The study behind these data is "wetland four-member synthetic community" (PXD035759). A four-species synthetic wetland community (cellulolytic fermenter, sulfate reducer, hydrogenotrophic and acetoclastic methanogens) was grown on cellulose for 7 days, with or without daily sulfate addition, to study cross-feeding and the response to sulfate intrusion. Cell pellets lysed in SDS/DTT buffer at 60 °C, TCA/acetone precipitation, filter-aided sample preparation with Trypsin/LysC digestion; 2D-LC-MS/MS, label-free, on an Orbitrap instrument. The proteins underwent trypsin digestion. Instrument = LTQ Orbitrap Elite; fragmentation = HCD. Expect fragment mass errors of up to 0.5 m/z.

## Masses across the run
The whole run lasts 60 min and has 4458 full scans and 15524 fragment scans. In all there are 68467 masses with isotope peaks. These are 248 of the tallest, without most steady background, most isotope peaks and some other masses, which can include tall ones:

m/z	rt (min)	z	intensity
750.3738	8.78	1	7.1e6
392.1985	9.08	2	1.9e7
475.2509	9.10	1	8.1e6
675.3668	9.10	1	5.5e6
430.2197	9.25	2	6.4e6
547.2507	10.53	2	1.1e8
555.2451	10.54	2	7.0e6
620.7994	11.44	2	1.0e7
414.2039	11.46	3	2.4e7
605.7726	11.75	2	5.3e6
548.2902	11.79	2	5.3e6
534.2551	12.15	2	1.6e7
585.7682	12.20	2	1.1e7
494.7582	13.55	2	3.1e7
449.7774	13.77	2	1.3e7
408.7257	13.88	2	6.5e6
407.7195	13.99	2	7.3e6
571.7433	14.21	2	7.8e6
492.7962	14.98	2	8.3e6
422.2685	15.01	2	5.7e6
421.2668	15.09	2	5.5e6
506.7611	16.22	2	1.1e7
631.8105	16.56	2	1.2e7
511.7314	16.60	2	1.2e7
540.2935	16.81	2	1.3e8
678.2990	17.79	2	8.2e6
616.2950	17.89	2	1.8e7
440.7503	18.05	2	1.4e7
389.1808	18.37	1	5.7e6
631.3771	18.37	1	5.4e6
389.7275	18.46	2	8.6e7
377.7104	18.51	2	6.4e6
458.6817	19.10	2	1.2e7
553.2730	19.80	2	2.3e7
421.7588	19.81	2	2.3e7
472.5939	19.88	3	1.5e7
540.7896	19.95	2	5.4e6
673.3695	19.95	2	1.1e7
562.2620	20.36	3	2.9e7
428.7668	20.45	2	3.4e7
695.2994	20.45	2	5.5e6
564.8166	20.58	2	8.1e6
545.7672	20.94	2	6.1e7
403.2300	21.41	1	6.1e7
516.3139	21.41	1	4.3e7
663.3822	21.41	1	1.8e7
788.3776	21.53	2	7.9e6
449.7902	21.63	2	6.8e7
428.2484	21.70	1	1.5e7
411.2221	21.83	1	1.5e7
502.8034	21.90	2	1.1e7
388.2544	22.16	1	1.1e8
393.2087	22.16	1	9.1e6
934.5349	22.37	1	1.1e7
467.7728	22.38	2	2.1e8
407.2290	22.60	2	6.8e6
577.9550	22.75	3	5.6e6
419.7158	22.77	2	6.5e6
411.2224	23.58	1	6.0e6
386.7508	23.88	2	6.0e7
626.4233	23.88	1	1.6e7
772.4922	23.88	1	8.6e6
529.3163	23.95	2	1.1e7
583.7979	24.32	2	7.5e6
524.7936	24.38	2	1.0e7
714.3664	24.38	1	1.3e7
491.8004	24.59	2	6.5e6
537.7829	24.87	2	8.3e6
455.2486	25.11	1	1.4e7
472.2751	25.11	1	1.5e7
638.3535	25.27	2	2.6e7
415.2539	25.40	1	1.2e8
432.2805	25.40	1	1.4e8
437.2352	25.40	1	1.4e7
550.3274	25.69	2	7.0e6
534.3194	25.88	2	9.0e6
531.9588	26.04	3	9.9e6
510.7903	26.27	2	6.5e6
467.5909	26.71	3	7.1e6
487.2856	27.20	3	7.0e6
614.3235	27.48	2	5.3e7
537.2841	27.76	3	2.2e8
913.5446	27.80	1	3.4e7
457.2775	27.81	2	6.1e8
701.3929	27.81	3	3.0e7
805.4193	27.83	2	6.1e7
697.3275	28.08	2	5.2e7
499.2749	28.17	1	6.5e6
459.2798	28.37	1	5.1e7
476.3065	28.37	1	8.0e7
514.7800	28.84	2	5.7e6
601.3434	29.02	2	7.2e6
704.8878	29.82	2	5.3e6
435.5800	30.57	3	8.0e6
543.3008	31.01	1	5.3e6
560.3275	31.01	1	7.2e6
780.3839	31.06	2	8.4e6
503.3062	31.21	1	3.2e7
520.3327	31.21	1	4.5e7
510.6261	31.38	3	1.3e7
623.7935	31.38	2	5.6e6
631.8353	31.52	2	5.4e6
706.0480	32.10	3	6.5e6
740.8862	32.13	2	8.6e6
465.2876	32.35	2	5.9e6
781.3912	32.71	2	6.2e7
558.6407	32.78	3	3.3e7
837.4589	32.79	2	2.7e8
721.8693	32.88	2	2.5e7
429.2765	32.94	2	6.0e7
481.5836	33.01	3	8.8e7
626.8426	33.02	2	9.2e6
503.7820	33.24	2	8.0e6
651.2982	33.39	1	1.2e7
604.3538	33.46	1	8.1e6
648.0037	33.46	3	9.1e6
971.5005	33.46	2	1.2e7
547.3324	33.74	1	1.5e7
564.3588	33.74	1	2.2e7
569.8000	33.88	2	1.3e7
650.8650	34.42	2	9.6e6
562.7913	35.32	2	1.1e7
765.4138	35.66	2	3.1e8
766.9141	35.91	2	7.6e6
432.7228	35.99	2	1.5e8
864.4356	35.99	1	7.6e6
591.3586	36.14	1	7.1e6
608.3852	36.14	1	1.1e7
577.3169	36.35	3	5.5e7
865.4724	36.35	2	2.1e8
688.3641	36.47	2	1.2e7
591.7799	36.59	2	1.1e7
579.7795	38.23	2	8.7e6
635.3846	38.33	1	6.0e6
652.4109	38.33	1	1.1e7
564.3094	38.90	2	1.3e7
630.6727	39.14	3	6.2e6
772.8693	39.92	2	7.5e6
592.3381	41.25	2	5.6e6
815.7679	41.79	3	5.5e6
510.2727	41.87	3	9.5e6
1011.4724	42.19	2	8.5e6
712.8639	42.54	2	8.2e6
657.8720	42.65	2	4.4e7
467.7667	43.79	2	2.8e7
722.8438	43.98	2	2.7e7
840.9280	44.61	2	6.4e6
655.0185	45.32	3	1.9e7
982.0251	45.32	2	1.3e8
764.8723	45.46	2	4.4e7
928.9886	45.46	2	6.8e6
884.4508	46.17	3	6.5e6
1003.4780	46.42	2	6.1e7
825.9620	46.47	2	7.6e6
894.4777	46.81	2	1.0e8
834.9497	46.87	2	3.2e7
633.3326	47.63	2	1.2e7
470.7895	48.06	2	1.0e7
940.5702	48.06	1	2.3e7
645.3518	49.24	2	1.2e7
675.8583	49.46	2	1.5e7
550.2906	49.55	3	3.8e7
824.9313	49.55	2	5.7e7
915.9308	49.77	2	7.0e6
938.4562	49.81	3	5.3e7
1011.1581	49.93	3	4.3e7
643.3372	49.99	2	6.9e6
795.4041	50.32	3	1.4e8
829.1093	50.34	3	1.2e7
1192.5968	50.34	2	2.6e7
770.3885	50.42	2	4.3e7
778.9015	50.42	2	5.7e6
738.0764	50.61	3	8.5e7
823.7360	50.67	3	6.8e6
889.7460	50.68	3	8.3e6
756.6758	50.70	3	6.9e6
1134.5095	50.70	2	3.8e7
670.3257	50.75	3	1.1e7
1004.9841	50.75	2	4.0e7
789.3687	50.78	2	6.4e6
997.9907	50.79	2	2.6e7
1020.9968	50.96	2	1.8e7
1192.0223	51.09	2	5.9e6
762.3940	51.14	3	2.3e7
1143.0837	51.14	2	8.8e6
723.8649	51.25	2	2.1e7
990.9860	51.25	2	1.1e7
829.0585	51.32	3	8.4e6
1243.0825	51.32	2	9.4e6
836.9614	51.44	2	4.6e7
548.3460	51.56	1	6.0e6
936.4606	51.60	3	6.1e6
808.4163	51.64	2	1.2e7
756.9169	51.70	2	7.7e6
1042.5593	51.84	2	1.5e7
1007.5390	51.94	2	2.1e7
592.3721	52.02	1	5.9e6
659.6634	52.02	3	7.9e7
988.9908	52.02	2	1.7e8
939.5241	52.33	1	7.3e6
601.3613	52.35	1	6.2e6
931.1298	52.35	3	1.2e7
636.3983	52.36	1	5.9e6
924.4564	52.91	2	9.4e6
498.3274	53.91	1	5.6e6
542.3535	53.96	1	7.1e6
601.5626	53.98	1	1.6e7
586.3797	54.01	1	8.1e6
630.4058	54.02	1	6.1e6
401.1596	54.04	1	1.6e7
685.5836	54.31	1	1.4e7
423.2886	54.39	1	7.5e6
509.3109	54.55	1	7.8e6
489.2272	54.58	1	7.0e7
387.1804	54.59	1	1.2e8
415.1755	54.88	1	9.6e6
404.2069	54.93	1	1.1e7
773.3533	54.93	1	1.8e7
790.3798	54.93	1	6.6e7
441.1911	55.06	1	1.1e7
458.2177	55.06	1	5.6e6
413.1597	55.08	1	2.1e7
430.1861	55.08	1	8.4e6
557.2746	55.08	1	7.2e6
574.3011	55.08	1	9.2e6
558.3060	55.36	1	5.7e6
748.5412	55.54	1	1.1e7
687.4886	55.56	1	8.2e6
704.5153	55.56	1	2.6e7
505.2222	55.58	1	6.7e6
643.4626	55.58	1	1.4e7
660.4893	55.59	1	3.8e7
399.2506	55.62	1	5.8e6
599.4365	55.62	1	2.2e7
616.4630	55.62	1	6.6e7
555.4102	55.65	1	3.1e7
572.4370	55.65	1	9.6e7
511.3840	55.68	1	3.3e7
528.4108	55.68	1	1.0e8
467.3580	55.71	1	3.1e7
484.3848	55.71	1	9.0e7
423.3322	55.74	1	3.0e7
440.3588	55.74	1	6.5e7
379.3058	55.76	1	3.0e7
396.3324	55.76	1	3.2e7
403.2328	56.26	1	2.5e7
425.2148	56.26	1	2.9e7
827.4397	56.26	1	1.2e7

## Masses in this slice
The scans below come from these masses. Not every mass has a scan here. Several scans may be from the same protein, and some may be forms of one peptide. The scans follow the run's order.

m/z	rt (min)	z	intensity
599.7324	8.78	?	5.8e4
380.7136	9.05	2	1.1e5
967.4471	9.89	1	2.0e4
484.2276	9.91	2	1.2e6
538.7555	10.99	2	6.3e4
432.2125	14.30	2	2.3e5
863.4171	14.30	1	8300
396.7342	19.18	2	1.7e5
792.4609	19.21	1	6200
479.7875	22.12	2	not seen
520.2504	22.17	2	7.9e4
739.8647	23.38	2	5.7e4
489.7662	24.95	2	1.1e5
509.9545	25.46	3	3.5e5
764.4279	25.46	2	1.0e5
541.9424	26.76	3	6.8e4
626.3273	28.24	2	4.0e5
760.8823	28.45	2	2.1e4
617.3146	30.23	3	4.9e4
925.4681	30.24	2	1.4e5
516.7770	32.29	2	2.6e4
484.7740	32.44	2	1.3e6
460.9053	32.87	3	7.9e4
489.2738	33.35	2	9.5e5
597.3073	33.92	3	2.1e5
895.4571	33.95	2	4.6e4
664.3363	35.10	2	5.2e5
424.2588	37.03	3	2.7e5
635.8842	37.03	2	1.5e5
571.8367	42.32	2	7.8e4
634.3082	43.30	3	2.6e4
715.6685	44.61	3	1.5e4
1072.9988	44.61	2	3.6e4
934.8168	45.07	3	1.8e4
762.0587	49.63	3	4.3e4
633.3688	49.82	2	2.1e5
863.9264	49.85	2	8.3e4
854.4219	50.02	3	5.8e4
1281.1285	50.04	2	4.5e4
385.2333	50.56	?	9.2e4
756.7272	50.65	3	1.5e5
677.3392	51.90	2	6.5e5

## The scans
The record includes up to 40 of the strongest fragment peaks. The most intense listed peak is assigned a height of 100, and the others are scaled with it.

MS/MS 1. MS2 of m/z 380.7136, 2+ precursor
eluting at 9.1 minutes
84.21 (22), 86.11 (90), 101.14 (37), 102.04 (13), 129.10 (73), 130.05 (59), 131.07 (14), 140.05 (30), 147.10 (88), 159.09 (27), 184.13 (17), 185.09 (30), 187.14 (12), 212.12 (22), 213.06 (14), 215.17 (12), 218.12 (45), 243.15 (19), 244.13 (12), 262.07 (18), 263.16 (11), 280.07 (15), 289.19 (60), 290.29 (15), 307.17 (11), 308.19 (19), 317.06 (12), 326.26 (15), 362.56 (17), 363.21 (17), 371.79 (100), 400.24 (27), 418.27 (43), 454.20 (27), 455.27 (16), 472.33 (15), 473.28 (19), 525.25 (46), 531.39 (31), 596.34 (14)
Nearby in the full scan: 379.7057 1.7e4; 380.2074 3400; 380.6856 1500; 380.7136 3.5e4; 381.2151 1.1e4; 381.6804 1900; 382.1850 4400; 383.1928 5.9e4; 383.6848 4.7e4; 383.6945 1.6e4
Peptide matches:
- QTLEAAK (confidence 99%)
Fragment matches: 147.10 y1; 218.12 y2; 289.19 y3; 418.27 y4; 531.39 y5; 472.33 b4; 129.10 y1-H2O; 400.24 y4-H2O; 212.12 b2-H2O; 326.26 b3-NH3; 454.20 b4-H2O; 525.25 b5-H2O; 596.34 b6-H2O; 101.14 a1; 371.79 prec-H2O^2; 86.11 imm(L/I)

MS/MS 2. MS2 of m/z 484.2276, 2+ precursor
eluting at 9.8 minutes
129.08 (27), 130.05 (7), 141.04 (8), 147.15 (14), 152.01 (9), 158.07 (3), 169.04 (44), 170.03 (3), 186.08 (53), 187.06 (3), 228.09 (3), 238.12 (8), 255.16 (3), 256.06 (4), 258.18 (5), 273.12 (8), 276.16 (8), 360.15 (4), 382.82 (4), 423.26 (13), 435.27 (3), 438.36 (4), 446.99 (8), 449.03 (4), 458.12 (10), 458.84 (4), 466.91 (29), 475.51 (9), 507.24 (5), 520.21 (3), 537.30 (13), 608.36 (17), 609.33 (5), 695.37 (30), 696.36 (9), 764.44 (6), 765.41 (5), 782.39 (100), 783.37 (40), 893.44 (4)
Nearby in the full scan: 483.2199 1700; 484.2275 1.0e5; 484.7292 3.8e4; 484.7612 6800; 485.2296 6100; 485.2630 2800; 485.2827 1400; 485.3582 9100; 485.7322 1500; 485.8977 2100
Peptide matches:
- GQSSANFEK (confidence 99%)
Fragment matches: 147.15 y1; 276.16 y2; 423.26 y3; 537.30 y4; 608.36 y5; 695.37 y6; 782.39 y7; 186.08 b2; 273.12 b3; 360.15 b4; 129.08 y1-H2O; 258.18 y2-H2O; 520.21 y4-NH3; 764.44 y7-H2O; 382.82 y7-H2O^2; 893.44 y8-NH3; 446.99 y8-H2O^2; 169.04 b2-NH3; 255.16 b3-H2O; 256.06 b3-NH3; 158.07 a2; 475.51 prec-H2O^2; 609.33 y5+i; 696.36 y6+i; 783.37 y7+i

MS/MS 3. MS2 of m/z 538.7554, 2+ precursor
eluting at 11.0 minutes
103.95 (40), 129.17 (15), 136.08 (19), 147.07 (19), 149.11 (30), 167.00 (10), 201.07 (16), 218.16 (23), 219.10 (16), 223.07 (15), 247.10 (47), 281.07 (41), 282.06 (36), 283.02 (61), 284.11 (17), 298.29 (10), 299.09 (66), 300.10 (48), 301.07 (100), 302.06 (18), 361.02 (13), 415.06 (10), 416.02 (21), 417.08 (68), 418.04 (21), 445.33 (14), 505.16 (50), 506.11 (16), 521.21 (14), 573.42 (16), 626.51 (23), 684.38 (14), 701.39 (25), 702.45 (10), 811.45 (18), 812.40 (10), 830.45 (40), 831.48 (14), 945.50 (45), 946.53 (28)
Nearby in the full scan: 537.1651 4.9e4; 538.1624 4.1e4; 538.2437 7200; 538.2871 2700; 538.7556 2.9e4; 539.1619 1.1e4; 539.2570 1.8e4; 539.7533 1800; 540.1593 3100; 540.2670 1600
Peptide matches:
- MDEQQNIAK (confidence 99%)
Fragment matches: 147.07 y1; 218.16 y2; 445.33 y4; 223.07 y4^2; 573.42 y5; 701.39 y6; 830.45 y7; 416.02 y7^2; 945.50 y8; 247.10 b2; 129.17 y1-H2O; 201.07 y2-NH3; 684.38 y6-NH3; 702.45 y6+i; 831.48 y7+i; 946.53 y8+i

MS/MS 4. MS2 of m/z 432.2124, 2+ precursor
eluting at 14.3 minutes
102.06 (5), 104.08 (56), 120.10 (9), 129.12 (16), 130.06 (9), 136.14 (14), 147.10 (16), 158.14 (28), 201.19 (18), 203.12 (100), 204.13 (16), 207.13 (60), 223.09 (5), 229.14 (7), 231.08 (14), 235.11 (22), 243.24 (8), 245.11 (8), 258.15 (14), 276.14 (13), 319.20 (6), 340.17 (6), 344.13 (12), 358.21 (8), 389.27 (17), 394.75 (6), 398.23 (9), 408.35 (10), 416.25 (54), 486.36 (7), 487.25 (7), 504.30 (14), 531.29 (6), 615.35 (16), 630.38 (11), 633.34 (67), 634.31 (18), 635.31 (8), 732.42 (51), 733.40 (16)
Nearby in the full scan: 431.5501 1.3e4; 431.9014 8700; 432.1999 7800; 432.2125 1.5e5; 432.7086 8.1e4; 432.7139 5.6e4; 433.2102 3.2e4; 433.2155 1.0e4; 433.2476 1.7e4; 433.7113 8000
Peptide matches:
- MVEDLEK (confidence 98%)
Fragment matches: 147.10 y1; 276.14 y2; 389.27 y3; 504.30 y4; 633.34 y5; 732.42 y6; 231.08 b2; 129.12 y1-H2O; 258.15 y2-H2O; 486.36 y4-H2O; 487.25 y4-NH3; 615.35 y5-H2O; 203.12 a2; 634.31 y5+i; 733.40 y6+i

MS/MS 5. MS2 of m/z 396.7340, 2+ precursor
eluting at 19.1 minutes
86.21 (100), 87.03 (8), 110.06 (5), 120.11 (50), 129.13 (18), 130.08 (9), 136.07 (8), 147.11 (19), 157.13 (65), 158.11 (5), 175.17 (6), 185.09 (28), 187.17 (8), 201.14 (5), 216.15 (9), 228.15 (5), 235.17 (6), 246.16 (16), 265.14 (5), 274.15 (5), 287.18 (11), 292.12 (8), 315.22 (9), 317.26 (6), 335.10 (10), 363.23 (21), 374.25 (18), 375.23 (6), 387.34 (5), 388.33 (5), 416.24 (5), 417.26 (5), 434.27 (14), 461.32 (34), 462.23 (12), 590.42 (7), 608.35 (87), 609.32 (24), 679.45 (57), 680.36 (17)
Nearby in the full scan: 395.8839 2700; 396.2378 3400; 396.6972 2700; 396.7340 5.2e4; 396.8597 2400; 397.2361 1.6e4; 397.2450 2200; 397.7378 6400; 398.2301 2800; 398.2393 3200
Peptide matches:
- LAFSGAVK (confidence 99%)
Fragment matches: 147.11 y1; 246.16 y2; 317.26 y3; 374.25 y4; 461.32 y5; 608.35 y6; 679.45 y7; 185.09 b2; 129.13 y1-H2O; 228.15 y2-H2O; 590.42 y6-H2O; 315.22 b3-NH3; 157.13 a2; 120.11 imm(F); 375.23 y4+i; 462.23 y5+i; 609.32 y6+i; 680.36 y7+i

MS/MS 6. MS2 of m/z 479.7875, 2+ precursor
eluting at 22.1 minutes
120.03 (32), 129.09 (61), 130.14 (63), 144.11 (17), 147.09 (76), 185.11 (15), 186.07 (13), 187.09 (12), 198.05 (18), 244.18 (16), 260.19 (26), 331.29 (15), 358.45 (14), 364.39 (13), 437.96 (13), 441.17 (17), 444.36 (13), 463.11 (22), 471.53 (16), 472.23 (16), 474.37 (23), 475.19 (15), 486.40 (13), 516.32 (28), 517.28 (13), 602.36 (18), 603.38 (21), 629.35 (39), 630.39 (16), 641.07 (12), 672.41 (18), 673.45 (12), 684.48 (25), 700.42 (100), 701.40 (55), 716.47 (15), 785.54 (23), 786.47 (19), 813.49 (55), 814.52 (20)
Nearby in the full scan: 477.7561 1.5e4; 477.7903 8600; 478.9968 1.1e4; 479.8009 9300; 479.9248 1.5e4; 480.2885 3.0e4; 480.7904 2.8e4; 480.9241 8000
Peptide matches: not identified

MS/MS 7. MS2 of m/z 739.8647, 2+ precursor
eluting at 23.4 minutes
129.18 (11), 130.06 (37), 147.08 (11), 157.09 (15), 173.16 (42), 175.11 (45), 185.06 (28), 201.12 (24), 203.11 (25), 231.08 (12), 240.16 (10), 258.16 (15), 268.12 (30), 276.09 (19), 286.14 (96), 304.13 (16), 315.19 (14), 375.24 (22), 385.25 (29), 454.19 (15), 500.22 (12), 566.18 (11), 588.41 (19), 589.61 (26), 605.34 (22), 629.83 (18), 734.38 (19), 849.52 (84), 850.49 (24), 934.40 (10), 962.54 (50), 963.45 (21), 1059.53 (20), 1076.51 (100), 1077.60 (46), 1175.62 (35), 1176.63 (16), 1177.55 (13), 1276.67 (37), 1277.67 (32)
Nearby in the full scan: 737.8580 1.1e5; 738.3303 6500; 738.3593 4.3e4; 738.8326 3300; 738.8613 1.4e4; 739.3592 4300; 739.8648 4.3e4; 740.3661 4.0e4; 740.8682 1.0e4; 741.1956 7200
Peptide matches:
- TTTVNLDETEVQ(+0.98)K (confidence 99%)
Fragment matches: 147.08 y1; 375.24 y3; 605.34 y5; 734.38 y6; 849.52 y7; 962.54 y8; 1076.51 y9; 1175.62 y10; 1276.67 y11; 203.11 b2; 304.13 b3; 129.18 y1-H2O; 258.16 y2-H2O; 1059.53 y9-NH3; 629.83 y11-H2O^2; 185.06 b2-H2O; 286.14 b3-H2O; 385.25 b4-H2O; 500.22 b5-NH3; 175.11 a2; 276.09 y2 or a3; 588.41 y10^2 or y5-NH3; 850.49 y7+i; 963.45 y8+i; 1077.60 y9+i; 1176.63 y10+i; 1277.67 y11+i

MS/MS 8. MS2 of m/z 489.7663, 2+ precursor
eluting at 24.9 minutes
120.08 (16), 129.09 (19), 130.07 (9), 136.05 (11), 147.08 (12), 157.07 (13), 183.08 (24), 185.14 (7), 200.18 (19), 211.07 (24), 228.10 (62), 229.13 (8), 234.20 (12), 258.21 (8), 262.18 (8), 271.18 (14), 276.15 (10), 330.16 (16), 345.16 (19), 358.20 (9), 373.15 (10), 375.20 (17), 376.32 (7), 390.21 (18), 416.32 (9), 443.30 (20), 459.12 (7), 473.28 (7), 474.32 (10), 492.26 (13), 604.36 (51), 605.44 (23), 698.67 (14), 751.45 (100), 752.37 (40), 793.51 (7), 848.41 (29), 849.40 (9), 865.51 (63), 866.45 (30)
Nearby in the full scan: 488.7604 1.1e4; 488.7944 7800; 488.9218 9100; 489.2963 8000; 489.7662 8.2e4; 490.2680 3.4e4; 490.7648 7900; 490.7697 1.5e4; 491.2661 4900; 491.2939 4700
Peptide matches:
- INFLTNEK (confidence 99%)
Fragment matches: 147.08 y1; 276.15 y2; 390.21 y3; 604.36 y5; 751.45 y6; 865.51 y7; 228.10 b2; 375.20 b3; 129.09 y1-H2O; 258.21 y2-H2O; 373.15 y3-NH3; 473.28 y4-H2O; 848.41 y7-NH3; 211.07 b2-NH3; 358.20 b3-NH3; 200.18 a2; 120.08 imm(F); 605.44 y5+i; 752.37 y6+i; 849.40 y7-NH3+i; 866.45 y7+i

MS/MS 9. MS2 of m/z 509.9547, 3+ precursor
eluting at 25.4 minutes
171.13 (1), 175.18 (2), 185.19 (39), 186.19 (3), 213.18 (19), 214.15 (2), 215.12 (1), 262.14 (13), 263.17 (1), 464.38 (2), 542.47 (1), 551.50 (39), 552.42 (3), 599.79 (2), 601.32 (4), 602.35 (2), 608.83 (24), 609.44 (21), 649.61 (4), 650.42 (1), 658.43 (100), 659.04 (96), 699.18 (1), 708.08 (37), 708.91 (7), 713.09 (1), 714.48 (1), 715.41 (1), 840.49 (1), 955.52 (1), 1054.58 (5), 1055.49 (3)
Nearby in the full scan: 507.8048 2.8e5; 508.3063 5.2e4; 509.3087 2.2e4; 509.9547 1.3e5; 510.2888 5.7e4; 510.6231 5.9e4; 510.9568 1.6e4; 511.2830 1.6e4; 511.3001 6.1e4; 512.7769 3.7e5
Peptide matches:
- IVVDSSGRIPIESR (confidence 99%)
Fragment matches: 175.18 y1; 262.14 y2; 551.50 y10^2; 608.83 y11^2; 708.08 y13^2; 213.18 b2; 185.19 a2; 658.43 y12^2 or b7

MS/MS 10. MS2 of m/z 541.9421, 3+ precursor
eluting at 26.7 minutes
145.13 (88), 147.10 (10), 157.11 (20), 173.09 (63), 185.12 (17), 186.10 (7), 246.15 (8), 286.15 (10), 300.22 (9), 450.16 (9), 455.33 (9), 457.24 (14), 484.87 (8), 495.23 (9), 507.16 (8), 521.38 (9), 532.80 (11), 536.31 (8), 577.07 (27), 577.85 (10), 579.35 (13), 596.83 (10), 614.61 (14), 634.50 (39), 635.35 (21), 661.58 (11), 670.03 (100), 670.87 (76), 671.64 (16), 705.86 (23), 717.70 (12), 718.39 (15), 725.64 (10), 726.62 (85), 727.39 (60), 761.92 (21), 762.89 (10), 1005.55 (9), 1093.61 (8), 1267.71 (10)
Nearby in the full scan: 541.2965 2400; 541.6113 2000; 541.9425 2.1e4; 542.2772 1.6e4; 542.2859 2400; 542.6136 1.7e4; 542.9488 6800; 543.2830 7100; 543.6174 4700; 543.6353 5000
Peptide matches: unknown

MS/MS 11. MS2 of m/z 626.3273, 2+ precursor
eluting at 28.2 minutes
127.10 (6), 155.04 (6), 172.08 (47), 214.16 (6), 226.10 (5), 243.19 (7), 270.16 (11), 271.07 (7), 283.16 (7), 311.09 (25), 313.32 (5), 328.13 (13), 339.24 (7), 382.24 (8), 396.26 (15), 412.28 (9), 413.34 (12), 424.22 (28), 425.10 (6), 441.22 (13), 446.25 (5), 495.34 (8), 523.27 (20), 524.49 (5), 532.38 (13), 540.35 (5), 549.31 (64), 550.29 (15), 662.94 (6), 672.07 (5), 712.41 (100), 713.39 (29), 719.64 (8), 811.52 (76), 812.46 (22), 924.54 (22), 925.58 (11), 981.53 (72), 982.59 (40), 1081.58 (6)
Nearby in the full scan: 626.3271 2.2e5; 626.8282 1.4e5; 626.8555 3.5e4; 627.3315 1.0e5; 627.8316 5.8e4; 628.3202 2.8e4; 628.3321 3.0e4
Peptide matches:
- GNVGLVYPYNR (confidence 99%)
Fragment matches: 549.31 y4; 712.41 y5; 811.52 y6; 924.54 y7; 981.53 y8; 172.08 b2; 328.13 b4; 441.22 b5; 540.35 b6; 155.04 b2-NH3; 311.09 b4-NH3; 424.22 b5-NH3; 523.27 b6-NH3; 243.19 a3; 413.34 a5; 425.10 b5-NH3+i; 550.29 y4+i; 713.39 y5+i; 812.46 y6+i; 925.58 y7+i; 982.59 y8+i

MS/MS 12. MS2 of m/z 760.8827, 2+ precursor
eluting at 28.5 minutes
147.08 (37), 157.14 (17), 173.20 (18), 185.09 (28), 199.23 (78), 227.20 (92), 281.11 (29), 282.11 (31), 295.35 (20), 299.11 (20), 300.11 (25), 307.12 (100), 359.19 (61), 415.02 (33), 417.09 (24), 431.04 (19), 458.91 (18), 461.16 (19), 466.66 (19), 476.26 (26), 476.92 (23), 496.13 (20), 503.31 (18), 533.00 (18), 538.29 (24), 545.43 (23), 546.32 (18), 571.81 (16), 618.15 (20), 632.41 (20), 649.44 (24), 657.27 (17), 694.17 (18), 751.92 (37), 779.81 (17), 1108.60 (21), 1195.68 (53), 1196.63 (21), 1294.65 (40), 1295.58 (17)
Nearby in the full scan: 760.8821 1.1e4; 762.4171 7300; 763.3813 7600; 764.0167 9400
Peptide matches:
- LIVSGTGN(+0.98)GNFTPDK (confidence 30%)
- LIVSGTGNGN(+0.98)FTPDK (confidence 15%)
- another sequence or form (confidence 55%)
The peaks do not settle the modification site.
Fragment matches under the best match: 147.08 y1; 359.19 y3; 1108.60 y11; 1195.68 y12; 1294.65 y13; 227.20 b2; 199.23 a2; 751.92 prec-H2O^2; 1196.63 y12+i; 1295.58 y13+i

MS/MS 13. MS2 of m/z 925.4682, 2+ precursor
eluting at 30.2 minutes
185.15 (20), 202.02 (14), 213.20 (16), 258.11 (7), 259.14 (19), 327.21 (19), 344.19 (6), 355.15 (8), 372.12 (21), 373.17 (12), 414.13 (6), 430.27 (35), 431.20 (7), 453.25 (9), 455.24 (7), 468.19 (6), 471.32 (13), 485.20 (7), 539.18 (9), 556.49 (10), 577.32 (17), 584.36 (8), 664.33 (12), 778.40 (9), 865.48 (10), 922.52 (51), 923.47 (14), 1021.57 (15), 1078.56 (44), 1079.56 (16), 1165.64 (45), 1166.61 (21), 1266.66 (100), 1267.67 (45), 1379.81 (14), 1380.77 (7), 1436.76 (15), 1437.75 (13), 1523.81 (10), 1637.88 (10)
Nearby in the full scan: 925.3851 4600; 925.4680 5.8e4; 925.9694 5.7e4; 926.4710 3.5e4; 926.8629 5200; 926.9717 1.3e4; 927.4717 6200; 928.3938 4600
Peptide matches:
- LVNSGITSGVGSNSFGPEK (confidence 99%)
Fragment matches: 430.27 y4; 577.32 y5; 664.33 y6; 778.40 y7; 865.48 y8; 922.52 y9; 1021.57 y10; 1078.56 y11; 1165.64 y12; 1266.66 y13; 1379.81 y14; 1436.76 y15; 1523.81 y16; 1637.88 y17; 213.20 b2; 327.21 b3; 414.13 b4; 471.32 b5; 584.36 b6; 258.11 y2-H2O; 259.14 y2-NH3; 355.15 y3-H2O; 453.25 b5-H2O; 185.15 a2; 556.49 a6; 431.20 y4+i; 923.47 y9+i; 1079.56 y11+i; 1166.61 y12+i; 1267.67 y13+i; 1380.77 y14+i; 1437.75 y15+i

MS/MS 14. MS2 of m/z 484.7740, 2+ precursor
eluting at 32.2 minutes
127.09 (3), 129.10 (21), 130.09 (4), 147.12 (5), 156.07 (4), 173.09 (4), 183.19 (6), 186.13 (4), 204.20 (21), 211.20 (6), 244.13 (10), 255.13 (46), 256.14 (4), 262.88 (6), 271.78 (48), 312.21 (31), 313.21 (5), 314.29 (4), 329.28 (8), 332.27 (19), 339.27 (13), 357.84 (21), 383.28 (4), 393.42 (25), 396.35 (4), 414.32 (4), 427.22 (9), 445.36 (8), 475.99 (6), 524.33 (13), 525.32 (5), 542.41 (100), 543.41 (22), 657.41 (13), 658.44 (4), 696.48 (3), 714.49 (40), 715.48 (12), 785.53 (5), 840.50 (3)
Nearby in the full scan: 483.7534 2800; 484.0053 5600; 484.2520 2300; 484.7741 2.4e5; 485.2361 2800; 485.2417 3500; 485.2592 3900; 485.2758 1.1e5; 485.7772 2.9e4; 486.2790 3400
Peptide matches:
- AGLPVTPEGK (confidence 50%)
- another sequence or form (confidence 50%)
Fragment matches: 147.12 y1; 204.20 y2; 840.50 y8; 129.10 b2; 339.27 b4; 186.13 y2-H2O; 475.99 prec-H2O^2

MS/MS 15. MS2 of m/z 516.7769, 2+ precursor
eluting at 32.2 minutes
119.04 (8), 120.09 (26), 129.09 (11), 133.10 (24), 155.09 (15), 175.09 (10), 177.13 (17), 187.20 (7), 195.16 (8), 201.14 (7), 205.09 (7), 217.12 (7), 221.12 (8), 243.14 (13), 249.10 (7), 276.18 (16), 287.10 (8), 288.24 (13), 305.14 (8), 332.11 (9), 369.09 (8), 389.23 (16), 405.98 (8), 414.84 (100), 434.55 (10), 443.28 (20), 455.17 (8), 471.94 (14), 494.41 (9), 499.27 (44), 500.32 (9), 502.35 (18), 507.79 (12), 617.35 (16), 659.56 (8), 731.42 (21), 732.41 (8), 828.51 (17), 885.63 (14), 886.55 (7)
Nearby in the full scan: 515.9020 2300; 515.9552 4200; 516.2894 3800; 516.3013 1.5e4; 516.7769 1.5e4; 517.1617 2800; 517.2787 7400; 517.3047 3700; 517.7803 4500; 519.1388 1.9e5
Peptide matches:
- FGPNDLITR (confidence 99%)
Fragment matches: 175.09 y1; 276.18 y2; 389.23 y3; 502.35 y4; 617.35 y5; 731.42 y6; 828.51 y7; 414.84 y7^2; 885.63 y8; 443.28 y8^2; 205.09 b2; 187.20 b2-H2O; 177.13 a2; 507.79 prec-H2O^2; 732.41 y6+i; 886.55 y8+i

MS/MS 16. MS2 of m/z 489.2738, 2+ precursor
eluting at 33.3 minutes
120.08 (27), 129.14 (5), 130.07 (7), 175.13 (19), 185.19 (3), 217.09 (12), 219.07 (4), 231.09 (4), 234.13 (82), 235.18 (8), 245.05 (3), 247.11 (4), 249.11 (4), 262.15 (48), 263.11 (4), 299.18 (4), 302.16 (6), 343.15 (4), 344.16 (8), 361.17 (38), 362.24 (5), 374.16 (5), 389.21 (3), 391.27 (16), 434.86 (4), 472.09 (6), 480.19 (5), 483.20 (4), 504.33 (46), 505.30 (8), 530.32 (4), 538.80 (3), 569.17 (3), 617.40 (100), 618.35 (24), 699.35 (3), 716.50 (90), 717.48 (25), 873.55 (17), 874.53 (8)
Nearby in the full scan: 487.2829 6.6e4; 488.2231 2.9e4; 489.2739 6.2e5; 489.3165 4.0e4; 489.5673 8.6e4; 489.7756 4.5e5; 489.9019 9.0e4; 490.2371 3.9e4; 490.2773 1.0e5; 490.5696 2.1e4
Peptide matches:
- NFVLLTDR (confidence 99%)
Fragment matches: 175.13 y1; 391.27 y3; 504.33 y4; 617.40 y5; 716.50 y6; 262.15 b2; 361.17 b3; 374.16 y3-NH3; 699.35 y6-NH3; 245.05 b2-NH3; 343.15 b3-H2O; 344.16 b3-NH3; 234.13 a2; 120.08 imm(F); 362.24 b3+i; 505.30 y4+i; 618.35 y5+i; 717.48 y6+i

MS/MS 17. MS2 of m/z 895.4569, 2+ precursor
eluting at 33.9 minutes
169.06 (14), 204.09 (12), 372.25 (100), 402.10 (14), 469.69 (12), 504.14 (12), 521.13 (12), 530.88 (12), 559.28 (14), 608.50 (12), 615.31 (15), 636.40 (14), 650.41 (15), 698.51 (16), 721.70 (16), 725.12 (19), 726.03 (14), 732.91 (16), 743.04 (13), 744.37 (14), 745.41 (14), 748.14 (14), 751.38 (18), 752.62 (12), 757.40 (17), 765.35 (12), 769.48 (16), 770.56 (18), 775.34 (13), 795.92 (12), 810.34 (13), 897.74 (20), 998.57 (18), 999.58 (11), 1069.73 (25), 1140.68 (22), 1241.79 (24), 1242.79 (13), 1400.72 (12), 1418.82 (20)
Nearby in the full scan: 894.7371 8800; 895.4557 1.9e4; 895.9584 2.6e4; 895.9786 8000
Peptide matches:
- DGNDFTAATGNLKIPAGK (confidence 99%)
Fragment matches: 204.09 y2; 372.25 y4; 897.74 y9; 998.57 y10; 1069.73 y11; 1140.68 y12; 1241.79 y13; 402.10 b4; 650.41 b6; 1418.82 b14; 775.34 b8-NH3; 1400.72 b14-H2O; 521.13 a5; 999.58 y10+i; 1242.79 y13+i

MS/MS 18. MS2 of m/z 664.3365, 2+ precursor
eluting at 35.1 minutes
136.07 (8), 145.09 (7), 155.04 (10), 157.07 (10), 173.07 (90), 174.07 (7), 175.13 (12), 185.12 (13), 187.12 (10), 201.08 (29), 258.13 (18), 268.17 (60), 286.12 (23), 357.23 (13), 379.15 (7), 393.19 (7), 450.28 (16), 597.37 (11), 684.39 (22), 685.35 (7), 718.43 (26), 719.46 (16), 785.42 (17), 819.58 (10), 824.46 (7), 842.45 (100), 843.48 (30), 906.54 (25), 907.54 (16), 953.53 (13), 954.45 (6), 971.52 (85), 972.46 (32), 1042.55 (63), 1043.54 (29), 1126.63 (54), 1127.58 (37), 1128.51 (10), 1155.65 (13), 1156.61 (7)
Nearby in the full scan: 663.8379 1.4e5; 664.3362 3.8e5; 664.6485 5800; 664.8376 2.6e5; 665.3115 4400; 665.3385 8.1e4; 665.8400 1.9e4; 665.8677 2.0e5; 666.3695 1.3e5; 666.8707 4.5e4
Peptide matches:
- ATLAEGTSFFQR (confidence 99%)
Fragment matches: 175.13 y1; 450.28 y3; 597.37 y4; 684.39 y5; 785.42 y6; 393.19 y6^2; 842.45 y7; 971.52 y8; 1042.55 y9; 1155.65 y10; 173.07 b2; 286.12 b3; 357.23 b4; 157.07 y1-H2O; 824.46 y7-H2O; 953.53 y8-H2O; 155.04 b2-H2O; 268.17 b3-H2O; 145.09 a2; 258.13 a3; 685.35 y5+i; 843.48 y7+i; 972.46 y8+i; 1043.54 y9+i; 1156.61 y10+i

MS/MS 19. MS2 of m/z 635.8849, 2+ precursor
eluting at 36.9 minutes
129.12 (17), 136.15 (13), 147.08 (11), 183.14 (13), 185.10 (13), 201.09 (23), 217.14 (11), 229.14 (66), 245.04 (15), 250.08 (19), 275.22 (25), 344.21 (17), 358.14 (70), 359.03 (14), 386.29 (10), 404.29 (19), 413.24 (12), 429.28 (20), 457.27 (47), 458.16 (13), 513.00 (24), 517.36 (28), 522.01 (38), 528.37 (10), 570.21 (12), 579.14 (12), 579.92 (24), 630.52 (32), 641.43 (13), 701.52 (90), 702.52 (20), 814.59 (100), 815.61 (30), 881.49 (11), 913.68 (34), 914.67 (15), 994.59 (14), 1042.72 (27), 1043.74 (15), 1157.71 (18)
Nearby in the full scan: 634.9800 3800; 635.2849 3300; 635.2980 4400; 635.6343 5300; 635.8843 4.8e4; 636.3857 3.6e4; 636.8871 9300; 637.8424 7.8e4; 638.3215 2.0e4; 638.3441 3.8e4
Peptide matches:
- LDEVIAIIEKK (confidence 99%)
Fragment matches: 147.08 y1; 275.22 y2; 404.29 y3; 517.36 y4; 630.52 y5; 701.52 y6; 814.59 y7; 913.68 y8; 1042.72 y9; 522.01 y9^2; 1157.71 y10; 229.14 b2; 358.14 b3; 457.27 b4; 641.43 b6; 129.12 y1-H2O; 386.29 y3-H2O; 513.00 y9-H2O^2; 201.09 a2; 429.28 a4; 359.03 b3+i; 458.16 b4+i; 702.52 y6+i; 815.61 y7+i; 914.67 y8+i; 1043.74 y9+i

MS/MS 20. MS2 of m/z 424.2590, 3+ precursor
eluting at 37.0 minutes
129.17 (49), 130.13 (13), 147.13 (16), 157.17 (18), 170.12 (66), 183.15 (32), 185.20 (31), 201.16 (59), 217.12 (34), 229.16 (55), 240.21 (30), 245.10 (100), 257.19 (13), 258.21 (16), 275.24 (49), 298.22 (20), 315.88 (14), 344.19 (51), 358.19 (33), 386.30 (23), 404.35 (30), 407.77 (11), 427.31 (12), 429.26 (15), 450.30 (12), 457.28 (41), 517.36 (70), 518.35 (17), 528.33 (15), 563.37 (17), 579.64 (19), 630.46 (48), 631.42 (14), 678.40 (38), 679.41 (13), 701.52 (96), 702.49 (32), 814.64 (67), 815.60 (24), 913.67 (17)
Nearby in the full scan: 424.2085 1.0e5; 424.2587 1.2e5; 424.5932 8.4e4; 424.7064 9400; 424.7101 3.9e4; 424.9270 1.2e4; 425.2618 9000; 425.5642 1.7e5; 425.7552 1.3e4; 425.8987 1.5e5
Same neutral mass as scan 19, at another charge and at about the same time. The peaks in common include that scan's y1, y2, y3, y4, y5, y6, y7 and y8.
Peptide matches:
- LDEVIAIIEKK (confidence 99%)
Fragment matches: 147.13 y1; 275.24 y2; 404.35 y3; 517.36 y4; 630.46 y5; 315.88 y5^2; 701.52 y6; 814.64 y7; 407.77 y7^2; 913.67 y8; 579.64 y10^2; 229.16 b2; 358.19 b3; 457.28 b4; 129.17 y1-H2O; 257.19 y2-H2O; 258.21 y2-NH3; 386.30 y3-H2O; 201.16 a2; 429.26 a4; 518.35 y4+i; 631.42 y5+i; 702.49 y6+i; 815.60 y7+i

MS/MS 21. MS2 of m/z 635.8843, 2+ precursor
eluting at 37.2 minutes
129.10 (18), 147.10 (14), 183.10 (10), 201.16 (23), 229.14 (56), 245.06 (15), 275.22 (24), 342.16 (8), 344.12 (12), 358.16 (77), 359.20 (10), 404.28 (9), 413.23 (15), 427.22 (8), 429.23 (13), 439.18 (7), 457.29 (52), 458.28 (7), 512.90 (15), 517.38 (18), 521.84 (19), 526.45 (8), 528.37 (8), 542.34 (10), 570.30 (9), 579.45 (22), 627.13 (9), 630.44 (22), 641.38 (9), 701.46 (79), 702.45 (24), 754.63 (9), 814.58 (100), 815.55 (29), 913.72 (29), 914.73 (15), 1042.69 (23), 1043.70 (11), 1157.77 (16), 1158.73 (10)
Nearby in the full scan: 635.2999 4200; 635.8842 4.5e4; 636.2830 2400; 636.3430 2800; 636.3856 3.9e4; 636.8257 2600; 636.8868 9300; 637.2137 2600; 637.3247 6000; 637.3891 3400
The same neutral mass as scan 20, at another charge and at about the same time. Recurring here: that scan's y2, y3, y4, y5, y6, y7, y8 and y10^2.
Peptide matches:
- LDEVIAIIEKK (confidence 99%)
Fragment matches: 147.10 y1; 275.22 y2; 404.28 y3; 517.38 y4; 630.44 y5; 701.46 y6; 814.58 y7; 913.72 y8; 1042.69 y9; 521.84 y9^2; 1157.77 y10; 579.45 y10^2; 229.14 b2; 358.16 b3; 457.29 b4; 570.30 b5; 641.38 b6; 129.10 y1-H2O; 512.90 y9-H2O^2; 439.18 b4-H2O; 201.16 a2; 429.23 a4; 542.34 a5; 627.13 prec-H2O^2; 359.20 b3+i; 458.28 b4+i; 702.45 y6+i; 815.55 y7+i; 914.73 y8+i; 1043.70 y9+i; 1158.73 y10+i

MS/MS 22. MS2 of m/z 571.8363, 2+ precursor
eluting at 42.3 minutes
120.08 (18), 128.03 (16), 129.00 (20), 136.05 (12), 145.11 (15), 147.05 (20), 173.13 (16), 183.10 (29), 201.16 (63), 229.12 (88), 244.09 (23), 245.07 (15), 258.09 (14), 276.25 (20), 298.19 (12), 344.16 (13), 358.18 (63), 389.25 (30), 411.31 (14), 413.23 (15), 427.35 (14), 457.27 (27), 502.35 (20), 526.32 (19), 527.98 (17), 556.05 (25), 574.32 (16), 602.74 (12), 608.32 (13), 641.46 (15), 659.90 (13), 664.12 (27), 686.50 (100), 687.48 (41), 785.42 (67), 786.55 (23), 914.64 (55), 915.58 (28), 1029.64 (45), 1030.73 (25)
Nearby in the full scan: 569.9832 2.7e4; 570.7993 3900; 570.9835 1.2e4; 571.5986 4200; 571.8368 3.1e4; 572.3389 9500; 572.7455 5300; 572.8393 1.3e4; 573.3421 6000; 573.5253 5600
Against scan 21, the neutral mass is about 128.10 Da lighter. The peaks in common include scan 21's b2, b3, b4, b6 and y1. Shifted by that mass: scan 21's y3 to 276.25 (y2 here), y4 to 389.25 (y3 here), y5 to 502.35 (y4 here), y7 to 686.50 (y6 here), y8 to 785.42 (y7 here).
Peptide matches:
- LDEVIAIIEK (confidence 99%)
Fragment matches: 147.05 y1; 276.25 y2; 389.25 y3; 502.35 y4; 686.50 y6; 785.42 y7; 914.64 y8; 1029.64 y9; 229.12 b2; 358.18 b3; 457.27 b4; 641.46 b6; 258.09 y2-H2O; 201.16 a2; 687.48 y6+i; 786.55 y7+i; 915.58 y8+i; 1030.73 y9+i

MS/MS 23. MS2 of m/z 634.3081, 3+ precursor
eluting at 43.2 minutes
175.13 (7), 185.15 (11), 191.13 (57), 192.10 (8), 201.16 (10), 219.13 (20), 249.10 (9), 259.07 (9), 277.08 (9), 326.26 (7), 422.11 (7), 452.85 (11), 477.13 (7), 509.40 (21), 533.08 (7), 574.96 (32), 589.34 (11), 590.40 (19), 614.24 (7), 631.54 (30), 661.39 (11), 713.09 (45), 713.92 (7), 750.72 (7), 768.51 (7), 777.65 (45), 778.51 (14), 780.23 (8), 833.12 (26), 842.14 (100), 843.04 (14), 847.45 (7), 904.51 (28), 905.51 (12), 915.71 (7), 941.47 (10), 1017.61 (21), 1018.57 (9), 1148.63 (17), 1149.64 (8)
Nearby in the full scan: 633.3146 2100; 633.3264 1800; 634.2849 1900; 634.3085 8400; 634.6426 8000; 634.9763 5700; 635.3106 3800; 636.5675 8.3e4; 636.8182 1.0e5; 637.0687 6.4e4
Peptide matches:
- AFEEYLMLGSVKDNER (confidence 99%)
Fragment matches: 175.13 y1; 661.39 y5; 847.45 y7; 904.51 y8; 452.85 y8^2; 1017.61 y9; 509.40 y9^2; 1148.63 y10; 574.96 y10^2; 631.54 y11^2; 713.09 y12^2; 777.65 y13^2; 842.14 y14^2; 915.71 y15^2; 219.13 b2; 477.13 b4; 768.51 y13-H2O^2; 833.12 y14-H2O^2; 201.16 b2-H2O; 191.13 a2; 905.51 y8+i; 1018.57 y9+i; 1149.64 y10+i

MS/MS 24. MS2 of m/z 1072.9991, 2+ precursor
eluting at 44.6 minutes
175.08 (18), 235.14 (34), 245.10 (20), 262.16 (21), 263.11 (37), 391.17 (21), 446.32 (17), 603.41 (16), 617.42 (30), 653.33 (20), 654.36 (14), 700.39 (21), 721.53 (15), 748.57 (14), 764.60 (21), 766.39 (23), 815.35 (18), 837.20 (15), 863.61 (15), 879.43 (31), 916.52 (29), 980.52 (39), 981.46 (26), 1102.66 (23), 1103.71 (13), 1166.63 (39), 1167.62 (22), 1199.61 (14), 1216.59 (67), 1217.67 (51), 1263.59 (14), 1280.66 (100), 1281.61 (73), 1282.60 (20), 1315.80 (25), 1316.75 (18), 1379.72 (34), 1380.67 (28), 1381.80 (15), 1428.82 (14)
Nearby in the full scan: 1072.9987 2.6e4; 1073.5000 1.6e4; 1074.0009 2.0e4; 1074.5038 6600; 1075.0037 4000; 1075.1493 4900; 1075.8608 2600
Peptide matches:
- VYSSTDLVNWTDM(+15.99)GNALSR (confidence 99%)
Fragment matches: 175.08 y1; 262.16 y2; 446.32 y4; 617.42 y6; 764.60 y7; 879.43 y8; 980.52 y9; 1166.63 y10; 1280.66 y11; 1379.72 y12; 263.11 b2; 653.33 b6; 766.39 b7; 1263.59 y11-NH3; 235.14 a2; 245.10 b2-H2O or y2-NH3; 981.46 y9+i; 1167.62 y10+i; 1281.61 y11+i; 1380.67 y12+i

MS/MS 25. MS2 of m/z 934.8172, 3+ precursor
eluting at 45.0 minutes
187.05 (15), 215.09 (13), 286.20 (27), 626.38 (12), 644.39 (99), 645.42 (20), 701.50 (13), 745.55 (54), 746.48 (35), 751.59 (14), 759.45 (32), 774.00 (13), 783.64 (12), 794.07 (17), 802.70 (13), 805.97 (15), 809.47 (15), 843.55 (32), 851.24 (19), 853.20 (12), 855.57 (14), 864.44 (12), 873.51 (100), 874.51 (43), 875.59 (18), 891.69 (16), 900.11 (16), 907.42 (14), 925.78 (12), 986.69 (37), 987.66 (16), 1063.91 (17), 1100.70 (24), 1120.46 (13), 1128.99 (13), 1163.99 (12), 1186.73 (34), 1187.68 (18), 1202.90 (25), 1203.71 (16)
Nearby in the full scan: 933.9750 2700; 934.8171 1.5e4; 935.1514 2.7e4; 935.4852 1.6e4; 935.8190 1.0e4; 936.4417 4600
Peptide matches:
- DVAIM(+15.99)LM(+15.99)EPKNNEVSLLQTPTVATR (confidence 90%)
Fragment matches: 644.39 y6; 745.55 y7; 873.51 y8; 986.69 y9; 1186.73 y11; 1202.90 y21^2; 215.09 b2; 286.20 b3; 759.45 b13^2; 626.38 y6-H2O; 855.57 y8-H2O; 925.78 y17-H2O^2; 843.55 b15-H2O^2; 900.11 b16-H2O^2; 187.05 a2; 1128.99 b20^2 or y20^2; 645.42 y6+i; 874.51 y8+i; 987.66 y9+i; 1187.68 y11+i

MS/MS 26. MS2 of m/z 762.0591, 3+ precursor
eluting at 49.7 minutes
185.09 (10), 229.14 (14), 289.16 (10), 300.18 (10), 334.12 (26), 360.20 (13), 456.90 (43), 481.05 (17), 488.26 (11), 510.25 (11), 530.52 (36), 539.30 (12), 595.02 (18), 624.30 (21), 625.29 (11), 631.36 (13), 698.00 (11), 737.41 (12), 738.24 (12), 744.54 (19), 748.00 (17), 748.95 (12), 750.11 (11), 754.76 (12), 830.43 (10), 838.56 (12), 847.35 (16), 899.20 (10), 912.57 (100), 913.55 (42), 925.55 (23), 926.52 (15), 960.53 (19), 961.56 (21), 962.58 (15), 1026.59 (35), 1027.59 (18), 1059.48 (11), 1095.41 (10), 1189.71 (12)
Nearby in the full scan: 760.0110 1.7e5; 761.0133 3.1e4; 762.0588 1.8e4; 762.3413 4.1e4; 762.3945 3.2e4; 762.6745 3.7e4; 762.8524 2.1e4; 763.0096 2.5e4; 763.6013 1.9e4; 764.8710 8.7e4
Peptide matches:
- LVM(+15.99)EDENIVEAIPAIGYVHR (confidence 90%)
Fragment matches: 631.36 y5; 744.54 y6; 912.57 y8; 456.90 y8^2; 360.20 b3; 847.35 b7; 960.53 b8; 1059.48 b9; 530.52 b9^2; 595.02 b10^2; 830.43 b7-NH3; 913.55 y8+i

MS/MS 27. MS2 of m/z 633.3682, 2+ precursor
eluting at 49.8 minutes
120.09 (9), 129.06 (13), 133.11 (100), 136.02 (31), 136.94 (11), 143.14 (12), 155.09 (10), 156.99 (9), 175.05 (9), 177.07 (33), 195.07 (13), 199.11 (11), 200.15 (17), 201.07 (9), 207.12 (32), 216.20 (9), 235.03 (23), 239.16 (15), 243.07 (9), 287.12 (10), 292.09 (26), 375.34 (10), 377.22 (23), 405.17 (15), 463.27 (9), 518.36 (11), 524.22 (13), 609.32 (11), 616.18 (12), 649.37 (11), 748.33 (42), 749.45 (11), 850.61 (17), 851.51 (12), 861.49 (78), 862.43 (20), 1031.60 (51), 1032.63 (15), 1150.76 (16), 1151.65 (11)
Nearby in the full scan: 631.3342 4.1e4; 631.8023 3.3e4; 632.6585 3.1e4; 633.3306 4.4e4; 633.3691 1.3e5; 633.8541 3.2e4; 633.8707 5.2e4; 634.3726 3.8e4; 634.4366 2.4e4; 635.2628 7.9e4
Peptide matches: not identified

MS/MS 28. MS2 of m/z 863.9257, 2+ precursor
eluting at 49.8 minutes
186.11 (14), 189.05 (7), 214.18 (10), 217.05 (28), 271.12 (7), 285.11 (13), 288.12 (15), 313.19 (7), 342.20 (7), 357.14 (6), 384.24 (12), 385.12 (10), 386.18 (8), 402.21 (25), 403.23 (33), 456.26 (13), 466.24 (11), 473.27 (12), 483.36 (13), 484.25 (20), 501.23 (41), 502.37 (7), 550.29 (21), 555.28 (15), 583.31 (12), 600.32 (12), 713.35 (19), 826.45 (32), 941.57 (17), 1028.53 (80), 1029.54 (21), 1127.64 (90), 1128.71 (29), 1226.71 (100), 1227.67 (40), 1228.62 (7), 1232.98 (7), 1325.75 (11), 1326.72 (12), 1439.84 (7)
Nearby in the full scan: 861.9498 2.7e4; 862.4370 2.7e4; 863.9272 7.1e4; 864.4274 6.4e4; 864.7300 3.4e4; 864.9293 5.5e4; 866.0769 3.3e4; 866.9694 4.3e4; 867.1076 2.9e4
Peptide matches:
- SEANVVVSDIYFPMR (confidence 99%)
Fragment matches: 403.23 y3; 550.29 y4; 713.35 y5; 826.45 y6; 941.57 y7; 1028.53 y8; 1127.64 y9; 1226.71 y10; 1325.75 y11; 1439.84 y12; 217.05 b2; 288.12 b3; 402.21 b4; 501.23 b5; 600.32 b6; 555.28 y9-H2O^2; 271.12 b3-NH3; 384.24 b4-H2O; 483.36 b5-H2O; 484.25 b5-NH3; 583.31 b6-NH3; 189.05 a2; 473.27 a5; 502.37 b5+i; 1029.54 y8+i; 1128.71 y9+i; 1227.67 y10+i

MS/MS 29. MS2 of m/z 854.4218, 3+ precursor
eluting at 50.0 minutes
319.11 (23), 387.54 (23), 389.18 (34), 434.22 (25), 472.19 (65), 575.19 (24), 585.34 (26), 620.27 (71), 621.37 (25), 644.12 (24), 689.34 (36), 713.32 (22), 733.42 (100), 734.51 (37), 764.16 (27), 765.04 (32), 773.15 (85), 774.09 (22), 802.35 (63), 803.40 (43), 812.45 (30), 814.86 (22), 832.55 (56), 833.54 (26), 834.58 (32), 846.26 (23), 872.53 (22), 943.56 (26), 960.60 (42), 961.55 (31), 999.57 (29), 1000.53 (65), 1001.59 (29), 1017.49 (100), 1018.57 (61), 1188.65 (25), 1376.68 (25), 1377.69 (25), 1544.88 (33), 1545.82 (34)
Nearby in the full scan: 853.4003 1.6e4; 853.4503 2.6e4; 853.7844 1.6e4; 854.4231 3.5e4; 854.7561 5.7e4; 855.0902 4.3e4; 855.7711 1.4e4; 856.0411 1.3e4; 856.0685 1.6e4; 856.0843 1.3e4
Peptide matches:
- PYQWNISQPASTDIQVLSVDGDK (confidence 99%)
Fragment matches: 319.11 y3; 434.22 y4; 620.27 y6; 733.42 y7; 832.55 y8; 960.60 y9; 1188.65 y11; 1376.68 y13; 1544.88 y15; 773.15 y15^2; 389.18 b3; 575.19 b4; 689.34 b5; 802.35 b6; 1017.49 b8; 943.56 y9-NH3; 764.16 y15-H2O^2; 872.53 b7-NH3; 999.57 b8-H2O; 1000.53 b8-NH3; 621.37 y6+i; 734.51 y7+i; 833.54 y8+i; 961.55 y9+i; 1001.59 b8-NH3+i; 1018.57 b8+i; 1377.69 y13+i; 1545.82 y15+i

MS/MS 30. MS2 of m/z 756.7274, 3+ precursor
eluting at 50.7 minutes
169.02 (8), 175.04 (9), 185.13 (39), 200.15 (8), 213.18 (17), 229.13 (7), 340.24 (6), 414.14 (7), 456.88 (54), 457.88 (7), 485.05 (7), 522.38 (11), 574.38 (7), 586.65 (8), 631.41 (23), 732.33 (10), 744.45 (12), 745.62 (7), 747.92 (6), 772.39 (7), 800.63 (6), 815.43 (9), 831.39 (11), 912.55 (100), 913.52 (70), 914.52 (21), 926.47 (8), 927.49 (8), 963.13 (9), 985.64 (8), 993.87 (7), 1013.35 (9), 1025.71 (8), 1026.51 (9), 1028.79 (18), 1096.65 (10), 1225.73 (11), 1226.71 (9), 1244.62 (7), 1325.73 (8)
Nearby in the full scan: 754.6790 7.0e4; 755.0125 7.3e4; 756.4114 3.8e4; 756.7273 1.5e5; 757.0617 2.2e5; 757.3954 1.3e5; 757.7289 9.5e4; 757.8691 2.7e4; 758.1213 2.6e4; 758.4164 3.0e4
Relative to scan 26, this peptide measures about 16.00 Da lighter. Recurring here: scan 26's y5, y6, y8 and y8^2. Moved by the same mass, divided by the ion's charge: scan 26's b7 to 831.39, b9^2 to 522.38.
Peptide matches:
- LVMEDENIVEAIPAIGYVHR (confidence 99%)
Fragment matches: 175.04 y1; 574.38 y4; 631.41 y5; 744.45 y6; 815.43 y7; 912.55 y8; 456.88 y8^2; 1025.71 y9; 1096.65 y10; 1225.73 y11; 963.13 y17^2; 1028.79 y18^2; 213.18 b2; 831.39 b7; 522.38 b9^2; 926.47 b8-H2O; 927.49 b8-NH3; 1026.51 b9-NH3; 185.13 a2; 745.62 y6+i; 913.52 y8+i; 1226.71 y11+i

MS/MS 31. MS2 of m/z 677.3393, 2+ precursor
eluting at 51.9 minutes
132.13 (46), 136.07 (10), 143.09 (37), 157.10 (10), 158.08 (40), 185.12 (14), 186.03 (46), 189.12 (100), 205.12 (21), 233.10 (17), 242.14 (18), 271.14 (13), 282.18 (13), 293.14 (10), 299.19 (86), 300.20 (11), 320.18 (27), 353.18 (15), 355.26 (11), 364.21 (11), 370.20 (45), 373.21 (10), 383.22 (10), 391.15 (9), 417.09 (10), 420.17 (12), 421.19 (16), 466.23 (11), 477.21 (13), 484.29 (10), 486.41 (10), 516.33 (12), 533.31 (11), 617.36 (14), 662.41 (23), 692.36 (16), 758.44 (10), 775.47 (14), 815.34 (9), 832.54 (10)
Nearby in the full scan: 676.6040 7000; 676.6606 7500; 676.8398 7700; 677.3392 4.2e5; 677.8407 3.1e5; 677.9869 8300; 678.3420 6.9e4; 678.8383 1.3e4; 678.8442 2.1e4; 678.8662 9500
Peptide matches:
- NALAYELGTTMGL (confidence 99%)
Fragment matches: 132.13 y1; 189.12 y2; 320.18 y3; 421.19 y4; 692.36 y7; 186.03 b2; 299.19 b3; 370.20 b4; 533.31 b5; 662.41 b6; 775.47 b7; 832.54 b8; 282.18 b3-NH3; 353.18 b4-NH3; 516.33 b5-NH3; 758.44 b7-NH3; 815.34 b8-NH3; 158.08 a2; 271.14 a3; 136.07 imm(Y)

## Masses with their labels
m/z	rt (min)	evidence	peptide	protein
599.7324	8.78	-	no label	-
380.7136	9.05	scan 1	QTLEAAK	dxr
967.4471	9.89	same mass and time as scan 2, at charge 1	GQSSANFEK	cellulase (B8HZW0)
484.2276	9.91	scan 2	GQSSANFEK	cellulase (B8HZW0)
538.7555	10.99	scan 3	MDEQQNIAK	valS
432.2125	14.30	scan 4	MVEDLEK	valS
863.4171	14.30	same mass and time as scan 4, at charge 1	MVEDLEK	valS
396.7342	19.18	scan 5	LAFSGAVK	Na-Ca exchanger/integrin-beta4 (B8I652)
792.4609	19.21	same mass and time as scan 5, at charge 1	LAFSGAVK	Na-Ca exchanger/integrin-beta4 (B8I652)
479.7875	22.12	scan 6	no label	-
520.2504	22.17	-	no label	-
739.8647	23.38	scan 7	TTTVNLDETEVQ(+0.98)K	Na-Ca exchanger/integrin-beta4 (B8I652)
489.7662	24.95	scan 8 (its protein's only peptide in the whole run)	INFLTNEK	GCN5-related N-acetyltransferase (B8HZU7) (rests on one peptide)
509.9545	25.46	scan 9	IVVDSSGRIPIESR	Riboflavin biosynthesis protein RibD (B8I3L0)
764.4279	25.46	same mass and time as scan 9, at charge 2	IVVDSSGRIPIESR	Riboflavin biosynthesis protein RibD (B8I3L0)
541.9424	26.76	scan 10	no label	-
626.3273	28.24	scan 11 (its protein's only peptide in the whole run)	GNVGLVYPYNR	TIGR04066 family peptide maturation system protein (B8I5G6) (rests on one peptide)
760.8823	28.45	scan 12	LIVSGTGN(+0.98)GNFTPDK (only a guess)	Na-Ca exchanger/integrin-beta4 (B8I652), if the peptide is right
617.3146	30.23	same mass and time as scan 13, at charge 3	LVNSGITSGVGSNSFGPEK	S-layer domain protein (B8I5J0)
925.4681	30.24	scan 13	LVNSGITSGVGSNSFGPEK	S-layer domain protein (B8I5J0)
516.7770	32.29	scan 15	FGPNDLITR	Na-Ca exchanger/integrin-beta4 (B8I652)
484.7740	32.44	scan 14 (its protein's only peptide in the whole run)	AGLPVTPEGK (uncertain)	Putative methanogenesis marker protein 8 (F4BY84), if the peptide is right (rests on one peptide)
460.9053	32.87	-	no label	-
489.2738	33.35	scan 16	NFVLLTDR	Glycoside hydrolase family 43 (B8I3H7)
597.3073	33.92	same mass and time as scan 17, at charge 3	DGNDFTAATGNLKIPAGK	Na-Ca exchanger/integrin-beta4 (B8I652)
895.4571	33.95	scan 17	DGNDFTAATGNLKIPAGK	Na-Ca exchanger/integrin-beta4 (B8I652)
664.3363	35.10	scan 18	ATLAEGTSFFQR	valS
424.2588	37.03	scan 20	LDEVIAIIEKK	Nitrogen regulatory protein P-II (B8I4J1)
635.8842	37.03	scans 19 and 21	LDEVIAIIEKK	Nitrogen regulatory protein P-II (B8I4J1)
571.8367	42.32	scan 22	LDEVIAIIEK	Nitrogen regulatory protein P-II (B8I4J1)
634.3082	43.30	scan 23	AFEEYLMLGSVKDNER	S-layer domain protein (B8I5J0)
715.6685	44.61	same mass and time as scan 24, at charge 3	VYSSTDLVNWTDM(+15.99)GNALSR	Glycoside hydrolase family 43 (B8I3H7)
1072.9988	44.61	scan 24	VYSSTDLVNWTDM(+15.99)GNALSR	Glycoside hydrolase family 43 (B8I3H7)
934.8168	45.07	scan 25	DVAIM(+15.99)LM(+15.99)EPKNNEVSLLQTPTVATR	cellulase (B8HZW0)
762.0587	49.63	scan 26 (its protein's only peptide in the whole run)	LVM(+15.99)EDENIVEAIPAIGYVHR	NADH-ubiquinone oxidoreductase chain 49kDa (B8I1M1) (rests on one peptide)
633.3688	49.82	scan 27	no label	-
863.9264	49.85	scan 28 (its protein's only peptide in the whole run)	SEANVVVSDIYFPMR	TPR repeat-containing protein (B8I1U7) (rests on one peptide)
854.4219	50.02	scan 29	PYQWNISQPASTDIQVLSVDGDK	Glycoside hydrolase family 43 (B8I3H7)
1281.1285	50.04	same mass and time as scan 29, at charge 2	PYQWNISQPASTDIQVLSVDGDK	Glycoside hydrolase family 43 (B8I3H7)
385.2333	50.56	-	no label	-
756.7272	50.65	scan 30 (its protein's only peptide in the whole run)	LVMEDENIVEAIPAIGYVHR	NADH-ubiquinone oxidoreductase chain 49kDa (B8I1M1) (rests on one peptide)
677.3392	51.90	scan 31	NALAYELGTTMGL	cellulase (B8HZW0)

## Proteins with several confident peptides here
- Scans 2, 25 and 31: 3 peptides of cellulase (Ccel_1101, B8HZW0). These scans cover residues 215-239, 246-254 and 296-308 of its 621 residues.
- Scans 3, 4 and 18: 3 peptides of Valine--tRNA ligase (valS, B8I0I1). These scans cover residues 1-9, 325-331 and 767-778 of its 883 residues.
- Scans 5, 7, 15 and 17: 4 peptides of Na-Ca exchanger/integrin-beta4 (Ccel_2489, B8I652). These scans cover residues 472-479, 932-949, 1270-1282 and 1568-1576 of its 1661 residues. Scan 12 may belong here too.
- Scans 13 and 23: 2 peptides of S-layer domain protein (Ccel_2393, B8I5J0). These scans cover residues 48-66 and 162-177 of its 522 residues.
- Scans 16, 24 and 29: 3 peptides of Glycoside hydrolase family 43 (Ccel_1972, B8I3H7). These scans cover residues 71-89, 270-277 and 338-360 of its 501 residues.
- Scans 19, 20, 21 and 22: 2 peptides of Nitrogen regulatory protein P-II (Ccel_0157, B8I4J1). These scans cover residues 53-63 of its 109 residues.